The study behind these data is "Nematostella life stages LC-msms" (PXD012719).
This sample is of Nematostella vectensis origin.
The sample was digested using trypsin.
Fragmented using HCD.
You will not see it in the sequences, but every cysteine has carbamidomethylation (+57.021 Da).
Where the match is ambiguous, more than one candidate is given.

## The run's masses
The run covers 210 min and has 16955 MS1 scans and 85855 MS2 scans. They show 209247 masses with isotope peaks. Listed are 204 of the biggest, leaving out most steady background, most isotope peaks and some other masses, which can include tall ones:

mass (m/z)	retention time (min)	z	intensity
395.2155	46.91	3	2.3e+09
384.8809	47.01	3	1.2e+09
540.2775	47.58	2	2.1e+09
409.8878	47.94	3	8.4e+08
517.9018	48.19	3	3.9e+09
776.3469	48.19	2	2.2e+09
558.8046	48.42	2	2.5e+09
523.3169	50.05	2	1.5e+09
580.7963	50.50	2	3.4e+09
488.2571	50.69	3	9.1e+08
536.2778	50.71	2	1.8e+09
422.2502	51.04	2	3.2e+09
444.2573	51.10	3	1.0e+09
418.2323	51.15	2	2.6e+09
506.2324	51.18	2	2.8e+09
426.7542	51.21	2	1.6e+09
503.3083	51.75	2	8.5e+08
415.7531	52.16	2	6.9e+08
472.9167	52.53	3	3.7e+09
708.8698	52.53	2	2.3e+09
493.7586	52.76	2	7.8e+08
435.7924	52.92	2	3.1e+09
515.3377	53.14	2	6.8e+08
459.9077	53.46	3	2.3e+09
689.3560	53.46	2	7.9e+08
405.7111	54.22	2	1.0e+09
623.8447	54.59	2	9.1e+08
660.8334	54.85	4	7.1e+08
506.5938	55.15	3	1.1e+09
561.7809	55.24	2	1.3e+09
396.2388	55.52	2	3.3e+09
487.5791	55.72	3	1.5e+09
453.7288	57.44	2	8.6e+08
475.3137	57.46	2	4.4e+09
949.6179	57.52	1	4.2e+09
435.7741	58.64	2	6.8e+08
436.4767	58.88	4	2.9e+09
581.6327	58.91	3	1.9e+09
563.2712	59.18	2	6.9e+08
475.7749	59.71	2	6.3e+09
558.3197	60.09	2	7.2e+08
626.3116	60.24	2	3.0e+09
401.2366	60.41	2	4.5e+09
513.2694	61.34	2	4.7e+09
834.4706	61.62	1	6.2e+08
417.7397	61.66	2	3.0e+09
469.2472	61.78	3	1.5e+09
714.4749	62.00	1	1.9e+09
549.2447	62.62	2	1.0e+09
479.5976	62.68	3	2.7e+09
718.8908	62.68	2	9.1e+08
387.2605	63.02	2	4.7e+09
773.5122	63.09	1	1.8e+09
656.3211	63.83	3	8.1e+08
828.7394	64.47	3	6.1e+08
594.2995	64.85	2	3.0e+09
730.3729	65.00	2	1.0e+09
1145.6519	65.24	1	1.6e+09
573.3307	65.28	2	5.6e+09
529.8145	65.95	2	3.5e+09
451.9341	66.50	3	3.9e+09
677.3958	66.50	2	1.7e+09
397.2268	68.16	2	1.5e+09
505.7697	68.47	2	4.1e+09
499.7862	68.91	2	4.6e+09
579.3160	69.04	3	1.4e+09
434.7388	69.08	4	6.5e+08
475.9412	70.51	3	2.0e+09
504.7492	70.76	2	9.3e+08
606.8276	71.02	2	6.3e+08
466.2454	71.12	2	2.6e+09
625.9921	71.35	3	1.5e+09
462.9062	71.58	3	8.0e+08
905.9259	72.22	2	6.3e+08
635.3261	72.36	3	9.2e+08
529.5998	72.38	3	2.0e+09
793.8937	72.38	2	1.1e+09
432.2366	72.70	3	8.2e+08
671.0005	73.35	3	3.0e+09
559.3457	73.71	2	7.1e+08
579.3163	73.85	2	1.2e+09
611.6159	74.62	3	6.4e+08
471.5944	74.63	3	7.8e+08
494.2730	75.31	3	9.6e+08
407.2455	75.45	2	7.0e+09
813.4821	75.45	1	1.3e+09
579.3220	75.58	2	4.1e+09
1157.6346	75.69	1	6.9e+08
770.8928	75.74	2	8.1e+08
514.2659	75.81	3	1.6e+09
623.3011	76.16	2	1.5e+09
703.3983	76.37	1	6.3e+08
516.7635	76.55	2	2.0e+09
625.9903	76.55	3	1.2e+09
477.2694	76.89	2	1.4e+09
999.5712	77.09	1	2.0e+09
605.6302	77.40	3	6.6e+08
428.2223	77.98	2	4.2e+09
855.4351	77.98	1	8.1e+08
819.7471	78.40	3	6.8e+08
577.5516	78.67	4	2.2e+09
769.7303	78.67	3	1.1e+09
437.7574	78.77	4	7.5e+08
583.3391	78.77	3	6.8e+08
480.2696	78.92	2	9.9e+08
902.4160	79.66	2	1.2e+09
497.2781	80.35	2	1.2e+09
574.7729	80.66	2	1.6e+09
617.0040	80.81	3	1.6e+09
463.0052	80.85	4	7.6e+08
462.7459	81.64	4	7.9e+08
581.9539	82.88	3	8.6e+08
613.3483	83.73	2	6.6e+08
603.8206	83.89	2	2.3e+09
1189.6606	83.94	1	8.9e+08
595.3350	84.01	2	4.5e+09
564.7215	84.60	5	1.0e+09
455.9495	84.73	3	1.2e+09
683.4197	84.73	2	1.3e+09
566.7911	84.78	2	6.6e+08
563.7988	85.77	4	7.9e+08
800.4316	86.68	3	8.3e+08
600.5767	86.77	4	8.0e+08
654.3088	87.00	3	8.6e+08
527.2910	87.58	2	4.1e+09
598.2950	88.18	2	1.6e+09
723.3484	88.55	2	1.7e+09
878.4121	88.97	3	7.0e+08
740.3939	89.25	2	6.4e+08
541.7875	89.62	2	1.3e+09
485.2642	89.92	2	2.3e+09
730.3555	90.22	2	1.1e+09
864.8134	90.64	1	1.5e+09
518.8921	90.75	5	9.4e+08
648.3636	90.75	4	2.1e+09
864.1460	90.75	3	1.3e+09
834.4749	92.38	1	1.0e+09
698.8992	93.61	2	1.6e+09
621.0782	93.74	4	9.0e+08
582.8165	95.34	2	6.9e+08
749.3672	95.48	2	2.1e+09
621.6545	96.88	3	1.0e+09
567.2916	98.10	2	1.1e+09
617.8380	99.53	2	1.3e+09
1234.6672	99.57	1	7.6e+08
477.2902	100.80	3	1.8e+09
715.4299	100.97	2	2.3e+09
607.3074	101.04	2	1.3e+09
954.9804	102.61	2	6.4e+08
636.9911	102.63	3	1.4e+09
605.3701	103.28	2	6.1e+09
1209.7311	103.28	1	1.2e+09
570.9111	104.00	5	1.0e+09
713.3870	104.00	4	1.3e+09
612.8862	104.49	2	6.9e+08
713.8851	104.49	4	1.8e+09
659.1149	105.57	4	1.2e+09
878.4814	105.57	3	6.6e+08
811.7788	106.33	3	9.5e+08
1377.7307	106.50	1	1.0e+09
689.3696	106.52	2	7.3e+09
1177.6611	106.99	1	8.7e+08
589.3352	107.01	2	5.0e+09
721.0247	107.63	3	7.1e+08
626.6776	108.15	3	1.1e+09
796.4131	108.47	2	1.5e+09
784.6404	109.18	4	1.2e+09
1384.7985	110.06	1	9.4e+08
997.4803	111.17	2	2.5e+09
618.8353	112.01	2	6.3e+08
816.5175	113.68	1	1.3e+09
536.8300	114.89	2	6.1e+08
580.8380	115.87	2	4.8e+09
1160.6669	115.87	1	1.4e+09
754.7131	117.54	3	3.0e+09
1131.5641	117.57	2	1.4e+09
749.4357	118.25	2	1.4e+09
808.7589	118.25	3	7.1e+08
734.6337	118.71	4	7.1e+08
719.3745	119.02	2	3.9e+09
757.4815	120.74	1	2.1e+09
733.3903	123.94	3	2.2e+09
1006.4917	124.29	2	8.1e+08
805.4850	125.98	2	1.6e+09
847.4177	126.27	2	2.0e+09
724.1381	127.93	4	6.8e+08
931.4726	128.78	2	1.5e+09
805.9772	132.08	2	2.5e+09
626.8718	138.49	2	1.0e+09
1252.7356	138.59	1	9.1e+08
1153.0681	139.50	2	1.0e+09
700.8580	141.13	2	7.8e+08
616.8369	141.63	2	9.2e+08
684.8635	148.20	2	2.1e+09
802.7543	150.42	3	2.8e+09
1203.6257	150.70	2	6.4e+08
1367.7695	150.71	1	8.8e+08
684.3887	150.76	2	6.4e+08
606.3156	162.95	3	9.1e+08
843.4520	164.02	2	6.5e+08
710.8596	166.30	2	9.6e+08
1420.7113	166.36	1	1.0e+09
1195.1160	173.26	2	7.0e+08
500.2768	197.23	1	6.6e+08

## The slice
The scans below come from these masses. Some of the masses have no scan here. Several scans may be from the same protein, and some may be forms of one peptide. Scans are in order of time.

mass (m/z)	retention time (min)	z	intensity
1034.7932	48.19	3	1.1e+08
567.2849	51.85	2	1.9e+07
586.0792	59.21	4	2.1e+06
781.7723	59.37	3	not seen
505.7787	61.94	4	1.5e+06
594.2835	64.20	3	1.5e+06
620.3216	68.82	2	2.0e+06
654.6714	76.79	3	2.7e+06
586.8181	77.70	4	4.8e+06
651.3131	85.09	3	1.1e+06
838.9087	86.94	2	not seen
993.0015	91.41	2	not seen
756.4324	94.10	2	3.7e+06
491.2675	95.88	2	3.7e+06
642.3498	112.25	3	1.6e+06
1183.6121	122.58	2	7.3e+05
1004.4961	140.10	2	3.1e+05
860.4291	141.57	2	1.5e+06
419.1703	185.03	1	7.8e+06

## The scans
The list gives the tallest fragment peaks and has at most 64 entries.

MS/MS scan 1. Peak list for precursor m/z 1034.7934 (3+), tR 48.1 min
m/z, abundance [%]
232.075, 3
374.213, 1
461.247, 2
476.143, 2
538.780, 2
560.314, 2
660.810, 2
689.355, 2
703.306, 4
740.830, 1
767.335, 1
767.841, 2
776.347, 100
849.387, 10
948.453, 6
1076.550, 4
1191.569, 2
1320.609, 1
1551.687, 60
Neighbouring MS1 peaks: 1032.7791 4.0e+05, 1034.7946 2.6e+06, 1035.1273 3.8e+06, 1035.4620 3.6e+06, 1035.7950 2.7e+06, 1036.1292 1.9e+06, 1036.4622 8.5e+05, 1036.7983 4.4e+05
Identified fragments: 849.387: y7; 948.453: y8 +V; 767.335: b6; 1551.687: p++
Peptide call: TLYEMELSQM(+15.99)QSHASDTSVVLSMDNNR
Probability correct: 0.35
Also possible: none in contention

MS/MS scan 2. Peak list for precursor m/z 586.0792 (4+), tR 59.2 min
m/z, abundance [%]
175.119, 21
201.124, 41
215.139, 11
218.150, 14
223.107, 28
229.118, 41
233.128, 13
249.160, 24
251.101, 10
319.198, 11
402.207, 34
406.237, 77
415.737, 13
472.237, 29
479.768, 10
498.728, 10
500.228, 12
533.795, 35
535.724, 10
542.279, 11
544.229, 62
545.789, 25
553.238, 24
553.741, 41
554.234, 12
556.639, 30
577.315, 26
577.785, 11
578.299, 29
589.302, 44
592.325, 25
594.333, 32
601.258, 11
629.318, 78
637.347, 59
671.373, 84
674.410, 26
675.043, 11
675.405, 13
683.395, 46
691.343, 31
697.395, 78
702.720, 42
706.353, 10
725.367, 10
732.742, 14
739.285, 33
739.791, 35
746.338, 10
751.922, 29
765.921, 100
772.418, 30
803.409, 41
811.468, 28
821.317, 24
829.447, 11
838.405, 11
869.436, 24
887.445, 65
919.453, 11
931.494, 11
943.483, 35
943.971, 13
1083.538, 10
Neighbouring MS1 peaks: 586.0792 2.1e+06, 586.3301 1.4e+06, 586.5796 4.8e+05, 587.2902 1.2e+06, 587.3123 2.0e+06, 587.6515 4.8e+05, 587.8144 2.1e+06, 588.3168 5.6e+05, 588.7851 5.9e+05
Identified fragments: 218.150: y2 +AK; 319.198: y3 +T; 674.410: y6 +LEI; 811.468: y7 +H; 406.237: y7++; 592.325: b10++; 697.395: b12++ +PI; 765.921: b13++ +H; 556.639: b14+++ +H; 594.333: b15+++ +L; 637.347: b16+++ +E; 675.043: b17+++ +I; 201.124: y2-NH3; 931.494: y8-NH3
Peptide call: TRLPLDRETTPIHHLEITAK
Probability correct: 0.90
Also possible: none in contention

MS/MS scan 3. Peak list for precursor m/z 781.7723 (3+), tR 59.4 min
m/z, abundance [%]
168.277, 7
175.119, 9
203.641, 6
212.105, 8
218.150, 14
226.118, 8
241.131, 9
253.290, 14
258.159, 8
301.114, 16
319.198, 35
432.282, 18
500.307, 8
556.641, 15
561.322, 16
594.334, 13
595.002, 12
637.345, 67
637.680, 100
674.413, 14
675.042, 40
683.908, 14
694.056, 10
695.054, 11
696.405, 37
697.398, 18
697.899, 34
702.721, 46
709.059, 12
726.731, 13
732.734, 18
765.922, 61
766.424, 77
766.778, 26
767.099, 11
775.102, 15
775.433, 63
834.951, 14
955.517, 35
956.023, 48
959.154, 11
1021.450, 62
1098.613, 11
Identified fragments: 218.150: y2 +AK; 319.198: y3 +T; 432.282: y4 +I; 561.322: y5 +E; 674.413: y6 +L; 258.159: b2 +TR; 696.405: b6; 697.398: b12++; 765.922: b13++ +H; 955.517: b16++ +HLE; 241.131: b2-NH3; 775.102: p-H2O+++; 775.433: p-NH3+++; 697.899: b12++ isotope; 766.424: b13++ isotope; 956.023: b16++ isotope
Peptide call: TRLPLDRETTPIHHLEITAK with an M+2 precursor
Probability correct: 0.90
Also possible: none in contention

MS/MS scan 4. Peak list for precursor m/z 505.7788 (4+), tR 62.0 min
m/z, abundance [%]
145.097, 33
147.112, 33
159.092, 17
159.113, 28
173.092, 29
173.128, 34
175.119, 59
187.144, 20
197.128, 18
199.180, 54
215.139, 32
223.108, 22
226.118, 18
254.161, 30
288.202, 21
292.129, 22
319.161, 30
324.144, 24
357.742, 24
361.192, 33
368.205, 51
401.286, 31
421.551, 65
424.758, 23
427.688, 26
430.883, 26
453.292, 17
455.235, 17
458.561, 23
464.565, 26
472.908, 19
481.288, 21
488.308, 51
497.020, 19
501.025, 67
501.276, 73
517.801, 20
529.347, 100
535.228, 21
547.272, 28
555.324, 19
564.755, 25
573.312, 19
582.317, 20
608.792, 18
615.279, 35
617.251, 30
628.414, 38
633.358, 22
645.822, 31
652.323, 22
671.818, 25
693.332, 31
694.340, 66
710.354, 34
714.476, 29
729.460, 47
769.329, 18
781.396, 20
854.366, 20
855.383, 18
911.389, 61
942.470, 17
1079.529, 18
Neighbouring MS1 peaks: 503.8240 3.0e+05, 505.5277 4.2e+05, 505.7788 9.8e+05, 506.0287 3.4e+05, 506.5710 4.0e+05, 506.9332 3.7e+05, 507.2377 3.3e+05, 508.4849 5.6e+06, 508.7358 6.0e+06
Identified fragments: 175.119: y1 +R; 288.202: y2 +I; 401.286: y3 +I; 529.347: y4 +Q; 628.414: y5 +V; 729.460: y6 +T; 254.161: b2 +RP; 368.205: b3 +N; 481.288: b4 +L; 710.354: b6 +ND; 645.822: b10++; 430.883: b10+++; 464.565: b11+++ +T; 424.758: y7-H2O++; 517.801: y8-H2O++; 582.317: y9-H2O++; 693.332: b6-NH3; 453.292: a4; 501.025: p-H2O++++; 501.276: p-NH3++++; 159.092: immonium W; 694.340: b6-NH3 isotope
Peptide call: RPNLNDKEWHTVQIIR with an M+1 precursor
Probability correct: 0.99
Also possible: none in contention

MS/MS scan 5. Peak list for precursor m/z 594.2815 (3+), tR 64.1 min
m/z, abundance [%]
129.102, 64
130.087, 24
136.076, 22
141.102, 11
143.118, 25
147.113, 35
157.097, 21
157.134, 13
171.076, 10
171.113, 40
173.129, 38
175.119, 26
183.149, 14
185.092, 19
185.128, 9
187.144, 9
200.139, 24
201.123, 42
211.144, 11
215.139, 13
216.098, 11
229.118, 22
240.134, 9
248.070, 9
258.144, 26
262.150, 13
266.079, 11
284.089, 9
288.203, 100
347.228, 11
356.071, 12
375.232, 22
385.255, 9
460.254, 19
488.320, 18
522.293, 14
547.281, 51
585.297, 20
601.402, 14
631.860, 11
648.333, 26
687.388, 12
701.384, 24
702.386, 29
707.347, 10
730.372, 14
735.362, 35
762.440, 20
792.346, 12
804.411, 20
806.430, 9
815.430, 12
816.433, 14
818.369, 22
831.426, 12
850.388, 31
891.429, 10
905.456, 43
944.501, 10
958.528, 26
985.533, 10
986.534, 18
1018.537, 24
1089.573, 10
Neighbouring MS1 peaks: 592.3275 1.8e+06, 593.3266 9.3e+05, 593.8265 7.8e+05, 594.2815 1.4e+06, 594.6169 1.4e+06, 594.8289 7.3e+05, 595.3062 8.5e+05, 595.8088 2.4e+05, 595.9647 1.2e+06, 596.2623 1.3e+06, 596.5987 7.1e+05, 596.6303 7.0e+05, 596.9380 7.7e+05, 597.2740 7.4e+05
Identified fragments: 175.119: y1 +R; 288.203: y2 +I; 460.254: y4 +GD; 547.281: y5 +S; 648.333: y6 +T; 735.362: y7 +S; 850.388: y8 +D; 185.092: b2 +SP; 818.369: b7; 157.097: a2
Peptide call: SPNDKFEIDSTSGDIR
Probability correct: 0.99
Also possible: none in contention
Further peaks fit a co-eluting peptide: SLGLNPTGAEVK, charge 2, m/z 593.33; its peaks: 147.113: y1; 201.123: b2; 258.144: b3; 701.384: y7; 815.430: y8; 985.533: y10

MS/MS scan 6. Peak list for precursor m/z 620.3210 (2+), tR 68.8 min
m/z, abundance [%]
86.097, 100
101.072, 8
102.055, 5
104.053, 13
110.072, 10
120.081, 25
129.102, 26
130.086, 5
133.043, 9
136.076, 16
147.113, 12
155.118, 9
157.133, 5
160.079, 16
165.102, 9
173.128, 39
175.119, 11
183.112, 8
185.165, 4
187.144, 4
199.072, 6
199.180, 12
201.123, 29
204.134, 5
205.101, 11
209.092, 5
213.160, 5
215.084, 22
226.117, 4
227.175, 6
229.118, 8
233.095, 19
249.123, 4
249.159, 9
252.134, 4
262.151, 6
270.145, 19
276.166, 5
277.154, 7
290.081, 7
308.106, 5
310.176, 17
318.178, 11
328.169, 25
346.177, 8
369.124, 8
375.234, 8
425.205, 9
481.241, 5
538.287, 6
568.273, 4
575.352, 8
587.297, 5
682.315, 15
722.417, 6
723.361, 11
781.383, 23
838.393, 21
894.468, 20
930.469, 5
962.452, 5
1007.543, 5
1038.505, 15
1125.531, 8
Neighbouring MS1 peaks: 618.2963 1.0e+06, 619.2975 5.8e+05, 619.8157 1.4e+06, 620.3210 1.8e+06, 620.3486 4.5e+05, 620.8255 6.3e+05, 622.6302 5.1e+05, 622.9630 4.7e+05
Identified fragments: 147.113: y1 +K; 204.134: y2 +G; 318.178: y3 +N; 481.241: y4 +Y; 568.273: y5 +S; 682.315: y6 +N; 781.383: y7 +V; 894.468: y8 +I; 1007.543: y9 +I; 233.095: b2 +MT; 346.177: b3 +I; 129.102: y1-H2O; 130.086: y1-NH3; 215.084: b2-H2O; 328.169: b3-H2O; 205.101: a2; 185.165: internal-IV-CO; 199.180: internal-II-CO; 213.160: internal-IV; 227.175: internal-II; 86.097: immonium L/I; 104.053: immonium M; 136.076: immonium Y
Peptide call: MTIIVNSYNGK
Probability correct: 0.99
Also possible: none in contention

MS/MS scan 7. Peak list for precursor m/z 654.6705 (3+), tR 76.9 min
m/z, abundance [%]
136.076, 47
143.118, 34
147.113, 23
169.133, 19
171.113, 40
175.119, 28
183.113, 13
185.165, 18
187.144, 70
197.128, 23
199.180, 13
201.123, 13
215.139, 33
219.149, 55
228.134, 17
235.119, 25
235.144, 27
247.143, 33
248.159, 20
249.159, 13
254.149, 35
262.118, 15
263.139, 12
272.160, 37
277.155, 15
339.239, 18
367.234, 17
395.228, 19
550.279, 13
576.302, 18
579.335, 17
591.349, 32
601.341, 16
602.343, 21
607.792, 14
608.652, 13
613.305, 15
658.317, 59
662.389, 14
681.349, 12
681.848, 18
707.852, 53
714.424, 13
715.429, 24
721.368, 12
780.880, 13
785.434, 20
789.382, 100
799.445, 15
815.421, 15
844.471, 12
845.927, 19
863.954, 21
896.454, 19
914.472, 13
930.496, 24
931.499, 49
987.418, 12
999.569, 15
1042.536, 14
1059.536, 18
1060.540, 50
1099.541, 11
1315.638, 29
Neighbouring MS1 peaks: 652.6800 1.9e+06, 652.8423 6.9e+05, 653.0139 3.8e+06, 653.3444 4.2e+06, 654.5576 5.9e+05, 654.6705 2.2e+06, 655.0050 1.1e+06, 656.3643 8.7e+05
Identified fragments: 147.113: y1 +K; 248.159: y2 +T; 395.228: y3 +F; 591.349: y5 +PV; 662.389: y6 +A; 799.445: y7 +H; 914.472: y8 +D; 1099.541: y10 +AN; 550.279: y10++; 607.792: y11++ +D; 1315.638: y12 +T; 658.317: y12++; 707.852: y13++ +V; 789.382: y14++ +Y; 845.927: y15++ +I; 896.454: y16++ +T; 171.113: b2 +VA; 272.160: b3 +T; 254.149: b3-H2O; 367.234: b4-H2O; 143.118: a2; 169.133: internal-PV-CO; 183.113: internal-VT-H2O; 187.144: internal-TI-CO; 197.128: internal-PV; 201.123: internal-VT; 215.139: internal-TI; 219.149: internal-VF-CO; 235.144: internal-YV-CO; 247.143: internal-VF; 249.159: internal-IY-CO; 263.139: internal-YV; 277.155: internal-IY; 136.076: immonium Y
Peptide call: VATIYVTDANDHAPVFTK
Probability correct: 0.99
Also possible: none in contention

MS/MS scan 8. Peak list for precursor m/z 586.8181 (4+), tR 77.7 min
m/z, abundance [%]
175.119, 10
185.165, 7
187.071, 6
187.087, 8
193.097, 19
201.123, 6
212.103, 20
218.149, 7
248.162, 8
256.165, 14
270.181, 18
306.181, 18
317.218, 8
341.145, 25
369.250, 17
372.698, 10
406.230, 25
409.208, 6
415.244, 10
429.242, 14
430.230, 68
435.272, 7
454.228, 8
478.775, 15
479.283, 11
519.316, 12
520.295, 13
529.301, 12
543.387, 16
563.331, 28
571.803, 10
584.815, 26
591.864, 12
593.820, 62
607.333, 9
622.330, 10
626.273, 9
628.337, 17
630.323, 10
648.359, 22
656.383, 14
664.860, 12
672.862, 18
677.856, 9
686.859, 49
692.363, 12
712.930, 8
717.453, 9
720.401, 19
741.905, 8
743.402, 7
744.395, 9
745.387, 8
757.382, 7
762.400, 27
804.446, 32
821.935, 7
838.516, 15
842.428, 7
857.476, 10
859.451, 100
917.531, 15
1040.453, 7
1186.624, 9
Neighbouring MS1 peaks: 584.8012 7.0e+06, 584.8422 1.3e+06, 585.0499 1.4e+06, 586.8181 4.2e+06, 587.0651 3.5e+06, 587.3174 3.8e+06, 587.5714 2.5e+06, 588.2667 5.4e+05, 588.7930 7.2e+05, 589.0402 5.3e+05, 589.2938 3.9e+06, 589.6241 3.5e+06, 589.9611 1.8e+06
Identified fragments: 248.162: y2 +TK; 406.230: y4 +SA; 519.316: y5 +I; 648.359: y6 +E; 762.400: y7 +N; 859.451: y8 +P; 430.230: y8++; 607.333: b5; 744.395: b6 +H; 372.698: b6++; 857.476: b7 +I; 429.242: b7++; 478.775: b8++ +V; 529.301: b9++ +T; 1186.624: b10 +E; 593.820: b10++; 686.859: b11++ +W; 743.402: b12++ +I; 842.428: y8-NH3; 520.295: b9-H2O++; 584.815: b10-H2O++; 677.856: b11-H2O++; 201.123: internal-VT; 212.103: internal-PN; 341.145: internal-PNE; 454.228: internal-IPNE
Peptide call: HKNNIHIVTEWIPNEISATK
Probability correct: 0.99
Also possible: none in contention

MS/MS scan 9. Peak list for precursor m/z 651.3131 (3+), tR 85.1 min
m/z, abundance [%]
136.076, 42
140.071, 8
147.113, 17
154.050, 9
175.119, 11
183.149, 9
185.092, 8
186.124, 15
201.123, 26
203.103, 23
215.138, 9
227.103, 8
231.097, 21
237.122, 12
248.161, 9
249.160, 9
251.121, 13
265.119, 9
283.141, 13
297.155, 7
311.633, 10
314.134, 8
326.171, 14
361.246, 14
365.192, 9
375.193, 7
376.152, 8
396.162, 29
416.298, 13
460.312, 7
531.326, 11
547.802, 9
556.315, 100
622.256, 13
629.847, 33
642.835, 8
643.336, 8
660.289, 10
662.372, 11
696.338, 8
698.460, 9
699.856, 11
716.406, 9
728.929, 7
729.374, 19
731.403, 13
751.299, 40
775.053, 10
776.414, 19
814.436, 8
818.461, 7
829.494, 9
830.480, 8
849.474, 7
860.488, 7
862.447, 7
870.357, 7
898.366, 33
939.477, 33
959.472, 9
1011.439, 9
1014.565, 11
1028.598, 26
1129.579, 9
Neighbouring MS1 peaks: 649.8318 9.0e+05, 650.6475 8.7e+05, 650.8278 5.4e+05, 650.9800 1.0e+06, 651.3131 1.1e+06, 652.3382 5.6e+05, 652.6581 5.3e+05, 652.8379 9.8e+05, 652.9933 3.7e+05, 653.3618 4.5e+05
Identified fragments: 147.113: y1 +K; 248.161: y2 +T; 361.246: y3 +L; 460.312: y4 +V; 662.372: y6 +SD; 776.414: y7 +N; 939.477: y8 +Y; 396.162: b4; 622.256: b6 +PE; 311.633: b6++; 751.299: b7 +E; 376.152: b7++; 898.366: b8 +F; 136.076: immonium Y
Peptide call: HGSNPEEFIYNSDVLTK with an M+2 precursor
Probability correct: 0.99
Also possible: none in contention

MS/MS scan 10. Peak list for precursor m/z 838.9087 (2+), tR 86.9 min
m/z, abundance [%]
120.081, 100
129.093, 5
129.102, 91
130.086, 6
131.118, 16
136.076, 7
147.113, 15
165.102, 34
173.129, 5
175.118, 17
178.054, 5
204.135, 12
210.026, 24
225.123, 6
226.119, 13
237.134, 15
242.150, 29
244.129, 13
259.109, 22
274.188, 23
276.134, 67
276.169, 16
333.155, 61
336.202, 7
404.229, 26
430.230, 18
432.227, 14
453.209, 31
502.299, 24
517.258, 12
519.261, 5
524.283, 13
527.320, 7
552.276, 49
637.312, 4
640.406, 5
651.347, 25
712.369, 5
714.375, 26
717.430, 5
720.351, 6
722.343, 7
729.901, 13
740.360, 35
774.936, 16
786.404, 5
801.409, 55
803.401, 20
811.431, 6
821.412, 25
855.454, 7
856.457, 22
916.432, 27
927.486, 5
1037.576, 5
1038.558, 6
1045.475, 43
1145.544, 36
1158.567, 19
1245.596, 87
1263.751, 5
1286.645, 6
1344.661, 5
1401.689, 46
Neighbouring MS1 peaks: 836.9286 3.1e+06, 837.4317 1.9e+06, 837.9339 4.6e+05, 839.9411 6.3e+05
Identified fragments: 175.118: y1 +R; 274.188: y2 +V; 502.299: y4 +VE; 714.375: y6 +PD; 801.409: y7 +S; 916.432: y8 +D; 1045.475: y9 +E; 1158.567: y10 +L; 1245.596: y11 +S; 1344.661: y12 +V; 1401.689: y13 +G; 276.134: b2 +FQ; 333.155: b3 +G; 432.227: b4 +V; 519.261: b5 +S; 259.109: b2-NH3; 404.229: a4; 226.119: internal-GVS-H2O; 244.129: internal-GVS; 120.081: immonium F
Peptide call: FQGVSLEDSPDVEVR
Probability correct: 0.99
Also possible: none in contention

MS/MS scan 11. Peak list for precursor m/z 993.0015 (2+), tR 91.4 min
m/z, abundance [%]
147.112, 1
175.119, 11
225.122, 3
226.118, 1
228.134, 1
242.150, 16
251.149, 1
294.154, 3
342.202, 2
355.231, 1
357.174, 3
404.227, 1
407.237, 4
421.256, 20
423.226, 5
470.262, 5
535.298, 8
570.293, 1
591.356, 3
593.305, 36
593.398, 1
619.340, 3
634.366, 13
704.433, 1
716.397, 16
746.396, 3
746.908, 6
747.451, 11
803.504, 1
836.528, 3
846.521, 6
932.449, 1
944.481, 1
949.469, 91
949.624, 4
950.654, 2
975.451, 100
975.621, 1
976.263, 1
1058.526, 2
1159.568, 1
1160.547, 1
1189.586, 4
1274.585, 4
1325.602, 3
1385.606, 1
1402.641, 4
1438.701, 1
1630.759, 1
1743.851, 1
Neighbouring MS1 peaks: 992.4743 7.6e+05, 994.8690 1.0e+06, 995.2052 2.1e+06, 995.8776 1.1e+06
Identified fragments: 147.112: y1 +K; 423.226: y3 +FE; 619.340: y5 +PV; 716.397: y6 +P; 944.481: y8 +NN; 1058.526: y9 +N; 1159.568: y10 +T; 1274.585: y11 +D; 1402.641: y12 +Q; 1630.759: y14 +DI; 1743.851: y15 +I; 242.150: b2 +IQ; 355.231: b3 +I; 470.262: b4 +D; 1385.606: y12-NH3; 225.122: b2-NH3
Peptide call: IQIDIQDTNNNPPVFEK
Probability correct: 0.99
Also possible: none in contention

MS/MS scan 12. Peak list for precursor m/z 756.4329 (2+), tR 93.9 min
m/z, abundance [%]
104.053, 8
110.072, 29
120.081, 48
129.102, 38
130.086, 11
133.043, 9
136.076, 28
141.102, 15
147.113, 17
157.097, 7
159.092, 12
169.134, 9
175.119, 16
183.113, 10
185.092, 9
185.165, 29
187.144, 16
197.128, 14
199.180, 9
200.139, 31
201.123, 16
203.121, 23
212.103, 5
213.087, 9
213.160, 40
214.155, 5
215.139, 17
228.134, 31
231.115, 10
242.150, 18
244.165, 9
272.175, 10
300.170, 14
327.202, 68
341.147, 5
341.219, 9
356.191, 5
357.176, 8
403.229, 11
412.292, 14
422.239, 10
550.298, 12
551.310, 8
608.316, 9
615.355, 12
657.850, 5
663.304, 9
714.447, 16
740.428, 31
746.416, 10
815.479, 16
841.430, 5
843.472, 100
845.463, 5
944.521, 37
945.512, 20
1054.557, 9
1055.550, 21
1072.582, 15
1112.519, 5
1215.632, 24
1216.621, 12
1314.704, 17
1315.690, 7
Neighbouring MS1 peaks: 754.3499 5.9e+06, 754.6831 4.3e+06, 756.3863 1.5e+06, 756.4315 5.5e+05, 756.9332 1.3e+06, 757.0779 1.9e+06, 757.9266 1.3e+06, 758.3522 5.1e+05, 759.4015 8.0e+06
Identified fragments: 147.113: y1 +K; 403.229: y4 +GQA; 550.298: y5 +F; 746.416: y7 +PV; 843.472: y8 +P; 422.239: y8++; 944.521: y9 +T; 1072.582: y10 +Q; 213.160: b2 +VL; 327.202: b3 +N; 129.102: y1-H2O; 130.086: y1-NH3; 200.139: y2-H2O; 201.123: y2-NH3; 1054.557: y10-H2O; 1055.550: y10-NH3; 185.165: a2; 169.134: internal-PV-CO; 197.128: internal-PV; 214.155: internal-IQ-CO; 228.134: internal-LN; 242.150: internal-IQ; 341.219: internal-LNI; 356.191: internal-NIQ; 120.081: immonium F
Peptide call: VLNIQTPPVFGQAK
Probability correct: 0.99
Also possible: none in contention

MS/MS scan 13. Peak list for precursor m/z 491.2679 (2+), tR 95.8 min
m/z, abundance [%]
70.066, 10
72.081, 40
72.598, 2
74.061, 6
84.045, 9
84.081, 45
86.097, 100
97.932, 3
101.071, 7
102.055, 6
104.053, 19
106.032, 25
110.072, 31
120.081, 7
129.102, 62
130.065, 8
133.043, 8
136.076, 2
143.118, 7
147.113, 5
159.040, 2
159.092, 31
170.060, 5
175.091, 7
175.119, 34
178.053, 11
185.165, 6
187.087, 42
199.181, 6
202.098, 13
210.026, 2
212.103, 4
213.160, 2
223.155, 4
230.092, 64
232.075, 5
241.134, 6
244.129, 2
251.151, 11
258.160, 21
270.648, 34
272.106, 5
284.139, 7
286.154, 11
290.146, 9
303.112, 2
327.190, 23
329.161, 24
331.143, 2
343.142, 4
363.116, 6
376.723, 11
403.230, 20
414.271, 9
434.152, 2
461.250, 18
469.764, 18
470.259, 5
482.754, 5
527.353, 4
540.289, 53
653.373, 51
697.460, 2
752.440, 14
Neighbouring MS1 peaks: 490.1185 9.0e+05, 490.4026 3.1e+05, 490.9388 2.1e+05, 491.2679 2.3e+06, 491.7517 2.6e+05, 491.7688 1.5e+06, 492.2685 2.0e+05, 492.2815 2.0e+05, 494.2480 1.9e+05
Identified fragments: no assignments
Peptide call: unassigned

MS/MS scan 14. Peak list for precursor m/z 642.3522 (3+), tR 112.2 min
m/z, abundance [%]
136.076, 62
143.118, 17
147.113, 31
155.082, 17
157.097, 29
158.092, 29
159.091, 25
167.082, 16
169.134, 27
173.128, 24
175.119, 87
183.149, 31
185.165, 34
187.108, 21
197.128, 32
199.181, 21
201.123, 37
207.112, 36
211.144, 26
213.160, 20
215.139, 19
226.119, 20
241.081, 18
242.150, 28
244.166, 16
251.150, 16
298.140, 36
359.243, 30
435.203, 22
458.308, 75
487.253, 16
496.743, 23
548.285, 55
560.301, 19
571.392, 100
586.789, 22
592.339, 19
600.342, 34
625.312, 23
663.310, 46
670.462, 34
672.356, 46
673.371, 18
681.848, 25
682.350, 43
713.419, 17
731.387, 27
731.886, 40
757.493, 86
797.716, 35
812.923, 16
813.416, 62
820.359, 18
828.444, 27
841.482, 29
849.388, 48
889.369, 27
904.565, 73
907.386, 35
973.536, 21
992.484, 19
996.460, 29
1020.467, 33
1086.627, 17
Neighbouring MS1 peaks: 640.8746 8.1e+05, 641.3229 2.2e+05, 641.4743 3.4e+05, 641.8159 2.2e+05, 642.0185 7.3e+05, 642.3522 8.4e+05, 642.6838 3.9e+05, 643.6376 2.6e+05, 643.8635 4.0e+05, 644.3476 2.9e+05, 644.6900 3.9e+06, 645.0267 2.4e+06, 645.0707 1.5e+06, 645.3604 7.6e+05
Identified fragments: 175.119: y1 +R; 359.243: y3 +IA; 458.308: y4 +V; 571.392: y5 +I; 670.462: y6 +V; 757.493: y7 +S; 904.565: y8 +F; 820.359: b7; 907.386: b8 +S; 1020.467: b9 +L; 158.092: y1-NH3; 207.112: a2; 992.484: a9
Peptide call: SFDREGQSLFSVIVIAR with an M+1 precursor
Probability correct: 0.99
Also possible: none in contention

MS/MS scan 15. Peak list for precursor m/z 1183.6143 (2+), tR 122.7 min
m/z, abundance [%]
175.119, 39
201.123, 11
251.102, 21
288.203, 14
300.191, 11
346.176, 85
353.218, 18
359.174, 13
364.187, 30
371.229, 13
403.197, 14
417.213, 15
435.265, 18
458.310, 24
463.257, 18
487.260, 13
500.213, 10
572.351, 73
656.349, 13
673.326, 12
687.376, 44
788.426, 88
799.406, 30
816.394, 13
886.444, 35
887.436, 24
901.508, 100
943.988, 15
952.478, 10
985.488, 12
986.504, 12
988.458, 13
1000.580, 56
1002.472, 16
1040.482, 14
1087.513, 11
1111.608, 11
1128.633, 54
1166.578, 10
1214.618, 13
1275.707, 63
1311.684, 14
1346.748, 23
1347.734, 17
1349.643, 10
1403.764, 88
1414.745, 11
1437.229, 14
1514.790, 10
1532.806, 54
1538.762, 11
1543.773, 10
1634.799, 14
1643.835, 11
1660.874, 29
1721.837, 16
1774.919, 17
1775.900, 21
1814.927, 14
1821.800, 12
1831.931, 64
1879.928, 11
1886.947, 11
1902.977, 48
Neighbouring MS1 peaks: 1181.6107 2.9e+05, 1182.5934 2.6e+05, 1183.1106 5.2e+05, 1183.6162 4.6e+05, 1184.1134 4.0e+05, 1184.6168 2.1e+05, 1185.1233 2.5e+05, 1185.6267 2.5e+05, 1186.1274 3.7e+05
Identified fragments: 175.119: y1 +R; 288.203: y2 +I; 458.310: y4 +GL; 572.351: y5 +N; 687.376: y6 +D; 788.426: y7 +T; 901.508: y8 +L; 1000.580: y9 +V; 1128.633: y10 +Q; 1275.707: y11 +F; 1346.748: y12 +A; 1403.764: y13 +G; 1532.806: y14 +E; 1660.874: y15 +Q; 1774.919: y16 +N; 1831.931: y17 +G; 1902.977: y18 +A; 251.102: b2 +YS; 364.187: b3 +I; 463.257: b4 +V; 1111.608: y10-NH3; 1514.790: y14-H2O; 1643.835: y15-NH3; 346.176: b3-H2O; 816.394: b8-NH3; 201.123: internal-SI; 300.191: internal-SIV; 371.229: internal-SIVA
Peptide call: YSIVAGNQEGAFQVLTDNGLIR with an M+1 precursor
Probability correct: 0.99
Also possible: none in contention

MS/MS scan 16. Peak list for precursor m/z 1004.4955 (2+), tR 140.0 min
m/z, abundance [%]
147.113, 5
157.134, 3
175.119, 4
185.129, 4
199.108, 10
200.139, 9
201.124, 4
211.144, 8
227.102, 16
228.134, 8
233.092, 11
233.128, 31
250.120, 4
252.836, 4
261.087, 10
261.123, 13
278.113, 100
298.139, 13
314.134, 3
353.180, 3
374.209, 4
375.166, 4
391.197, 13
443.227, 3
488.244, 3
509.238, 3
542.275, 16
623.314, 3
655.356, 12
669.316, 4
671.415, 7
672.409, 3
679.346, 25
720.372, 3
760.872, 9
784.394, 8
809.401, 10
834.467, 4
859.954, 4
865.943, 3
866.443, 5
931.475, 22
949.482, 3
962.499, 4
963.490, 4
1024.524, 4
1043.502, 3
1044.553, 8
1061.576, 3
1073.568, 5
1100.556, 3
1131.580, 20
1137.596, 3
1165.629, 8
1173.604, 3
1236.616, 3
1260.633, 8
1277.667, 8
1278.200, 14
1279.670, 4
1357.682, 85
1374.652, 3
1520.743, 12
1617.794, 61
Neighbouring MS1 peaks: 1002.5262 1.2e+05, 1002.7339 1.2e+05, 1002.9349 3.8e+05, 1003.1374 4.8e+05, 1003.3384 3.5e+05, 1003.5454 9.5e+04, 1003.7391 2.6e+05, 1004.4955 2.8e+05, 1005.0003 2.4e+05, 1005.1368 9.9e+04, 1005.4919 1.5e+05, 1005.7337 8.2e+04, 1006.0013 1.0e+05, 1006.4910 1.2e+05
Identified fragments: 175.119: y1 +R; 542.275: y4 +GYF; 655.356: y5 +I; 784.394: y6 +E; 931.475: y7 +F; 1044.553: y8 +I; 1131.580: y9 +S; 1260.633: y10 +E; 1357.682: y11 +P; 679.346: y11++; 1520.743: y12 +Y; 760.872: y12++; 1617.794: y13 +P; 809.401: y13++; 865.943: y14++ +L; 278.113: b2 +YN; 391.197: b3 +L; 488.244: b4 +P; 261.087: b2-NH3; 250.120: a2; 199.108: internal-PE-CO; 200.139: internal-NL-CO; 201.124: internal-SI; 211.144: internal-LP; 227.102: internal-PE; 228.134: internal-NL; 233.128: internal-PY-CO; 261.123: internal-PY; 314.134: internal-PES; 374.209: internal-LPY; 866.443: y14++ isotope
Peptide call: YNLPYPESIFEIGYFR
Probability correct: 0.99
Also possible: none in contention

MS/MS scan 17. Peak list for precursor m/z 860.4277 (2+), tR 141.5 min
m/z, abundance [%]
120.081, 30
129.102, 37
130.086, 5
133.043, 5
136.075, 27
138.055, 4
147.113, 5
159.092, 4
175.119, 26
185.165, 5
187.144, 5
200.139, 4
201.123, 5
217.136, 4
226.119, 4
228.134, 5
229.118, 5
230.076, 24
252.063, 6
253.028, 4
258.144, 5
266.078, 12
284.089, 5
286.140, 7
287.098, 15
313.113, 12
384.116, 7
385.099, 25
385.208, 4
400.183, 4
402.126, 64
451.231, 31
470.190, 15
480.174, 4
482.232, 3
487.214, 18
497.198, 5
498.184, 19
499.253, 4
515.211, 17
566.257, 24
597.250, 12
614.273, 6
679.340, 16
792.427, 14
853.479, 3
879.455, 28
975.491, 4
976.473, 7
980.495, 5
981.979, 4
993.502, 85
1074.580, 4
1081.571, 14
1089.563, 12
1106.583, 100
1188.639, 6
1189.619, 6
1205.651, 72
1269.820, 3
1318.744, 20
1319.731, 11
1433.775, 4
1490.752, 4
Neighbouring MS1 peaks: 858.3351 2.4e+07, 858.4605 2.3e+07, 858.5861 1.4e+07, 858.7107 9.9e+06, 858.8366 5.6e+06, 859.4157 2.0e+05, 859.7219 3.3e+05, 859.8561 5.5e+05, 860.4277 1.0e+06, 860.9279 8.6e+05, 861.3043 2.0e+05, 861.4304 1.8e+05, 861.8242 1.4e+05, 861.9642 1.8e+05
Identified fragments: 175.119: y1 +R; 451.231: y3 +FE; 566.257: y4 +D; 679.340: y5 +L; 792.427: y6 +L; 879.455: y7 +S; 993.502: y8 +N; 1106.583: y9 +L; 1205.651: y10 +V; 1318.744: y11 +I; 1433.775: y12 +D; 230.076: b2 +DN; 287.098: b3 +G; 402.126: b4 +D; 515.211: b5 +I; 614.273: b6 +V; 975.491: y8-H2O; 976.473: y8-NH3; 1089.563: y9-NH3; 1188.639: y10-NH3; 384.116: b4-H2O; 385.099: b4-NH3; 497.198: b5-H2O; 498.184: b5-NH3; 597.250: b6-NH3; 487.214: a5; 200.139: internal-LN-CO; 201.123: internal-SL; 228.134: internal-LN; 229.118: internal-DI; 286.140: internal-GDI; 385.208: internal-GDIV; 400.183: internal-NGDI; 120.081: immonium F
Peptide call: DNGDIVLNSLLDFER
Probability correct: 0.99
Also possible: none in contention

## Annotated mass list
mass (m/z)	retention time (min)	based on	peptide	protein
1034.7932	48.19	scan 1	TLYEMELSQM(+15.99)QSHASDTSVVLSMDNNR (only a guess)	-
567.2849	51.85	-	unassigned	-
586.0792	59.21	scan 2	TRLPLDRETTPIHHLEITAK	Cadherin 3 (A0A4Y6AD02)
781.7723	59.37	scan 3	TRLPLDRETTPIHHLEITAK with an M+2 precursor	Cadherin 3 (A0A4Y6AD02)
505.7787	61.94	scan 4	RPNLNDKEWHTVQIIR with an M+1 precursor	Cadherin 3 (A0A4Y6AD02)
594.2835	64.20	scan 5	SPNDKFEIDSTSGDIR	Cadherin 3 (A0A4Y6AD02)
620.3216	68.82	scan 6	MTIIVNSYNGK	Cadherin 3 (A0A4Y6AD02)
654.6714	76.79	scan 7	VATIYVTDANDHAPVFTK	Cadherin 3 (A0A4Y6AD02)
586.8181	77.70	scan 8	HKNNIHIVTEWIPNEISATK	Nicotinamide-nucleotide adenylyltransferase (A7RIM0)
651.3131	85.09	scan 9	HGSNPEEFIYNSDVLTK with an M+2 precursor	Nicotinamide-nucleotide adenylyltransferase (A7RIM0)
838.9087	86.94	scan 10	FQGVSLEDSPDVEVR	Cadherin 3 (A0A4Y6AD02)
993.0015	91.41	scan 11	IQIDIQDTNNNPPVFEK	Cadherin 3 (A0A4Y6AD02)
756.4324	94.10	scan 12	VLNIQTPPVFGQAK	Cadherin 3 (A0A4Y6AD02)
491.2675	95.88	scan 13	unassigned	-
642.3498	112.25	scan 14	SFDREGQSLFSVIVIAR with an M+1 precursor	Cadherin 3 (A0A4Y6AD02)
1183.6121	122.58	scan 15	YSIVAGNQEGAFQVLTDNGLIR with an M+1 precursor	Cadherin 3 (A0A4Y6AD02)
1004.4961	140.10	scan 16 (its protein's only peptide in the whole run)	YNLPYPESIFEIGYFR	NAD-dependent protein deacetylase (A7RNW2) (rests on one peptide)
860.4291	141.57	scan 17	DNGDIVLNSLLDFER	Cadherin 3 (A0A4Y6AD02)
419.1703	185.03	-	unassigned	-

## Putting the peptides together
- Scans 2, 3, 4, 5, 6, 7, 10, 11, 12, 14, 15 and 17: 11 peptides of Cadherin 3 (A0A4Y6AD02). These scans cover residues 230-246, 1200-1213, 1455-1476, 1962-1976, 2370-2385, 2603-2619, 2961-2978, 3147-3166, 3305-3315, 3689-3704 and 4155-4169 of its 4462 residues.
- Scans 8 and 9: 2 peptides of Nicotinamide-nucleotide adenylyltransferase (NEMVEDRAFT_v1g159188, A7RIM0). These scans cover residues 155-191 of its 225 residues.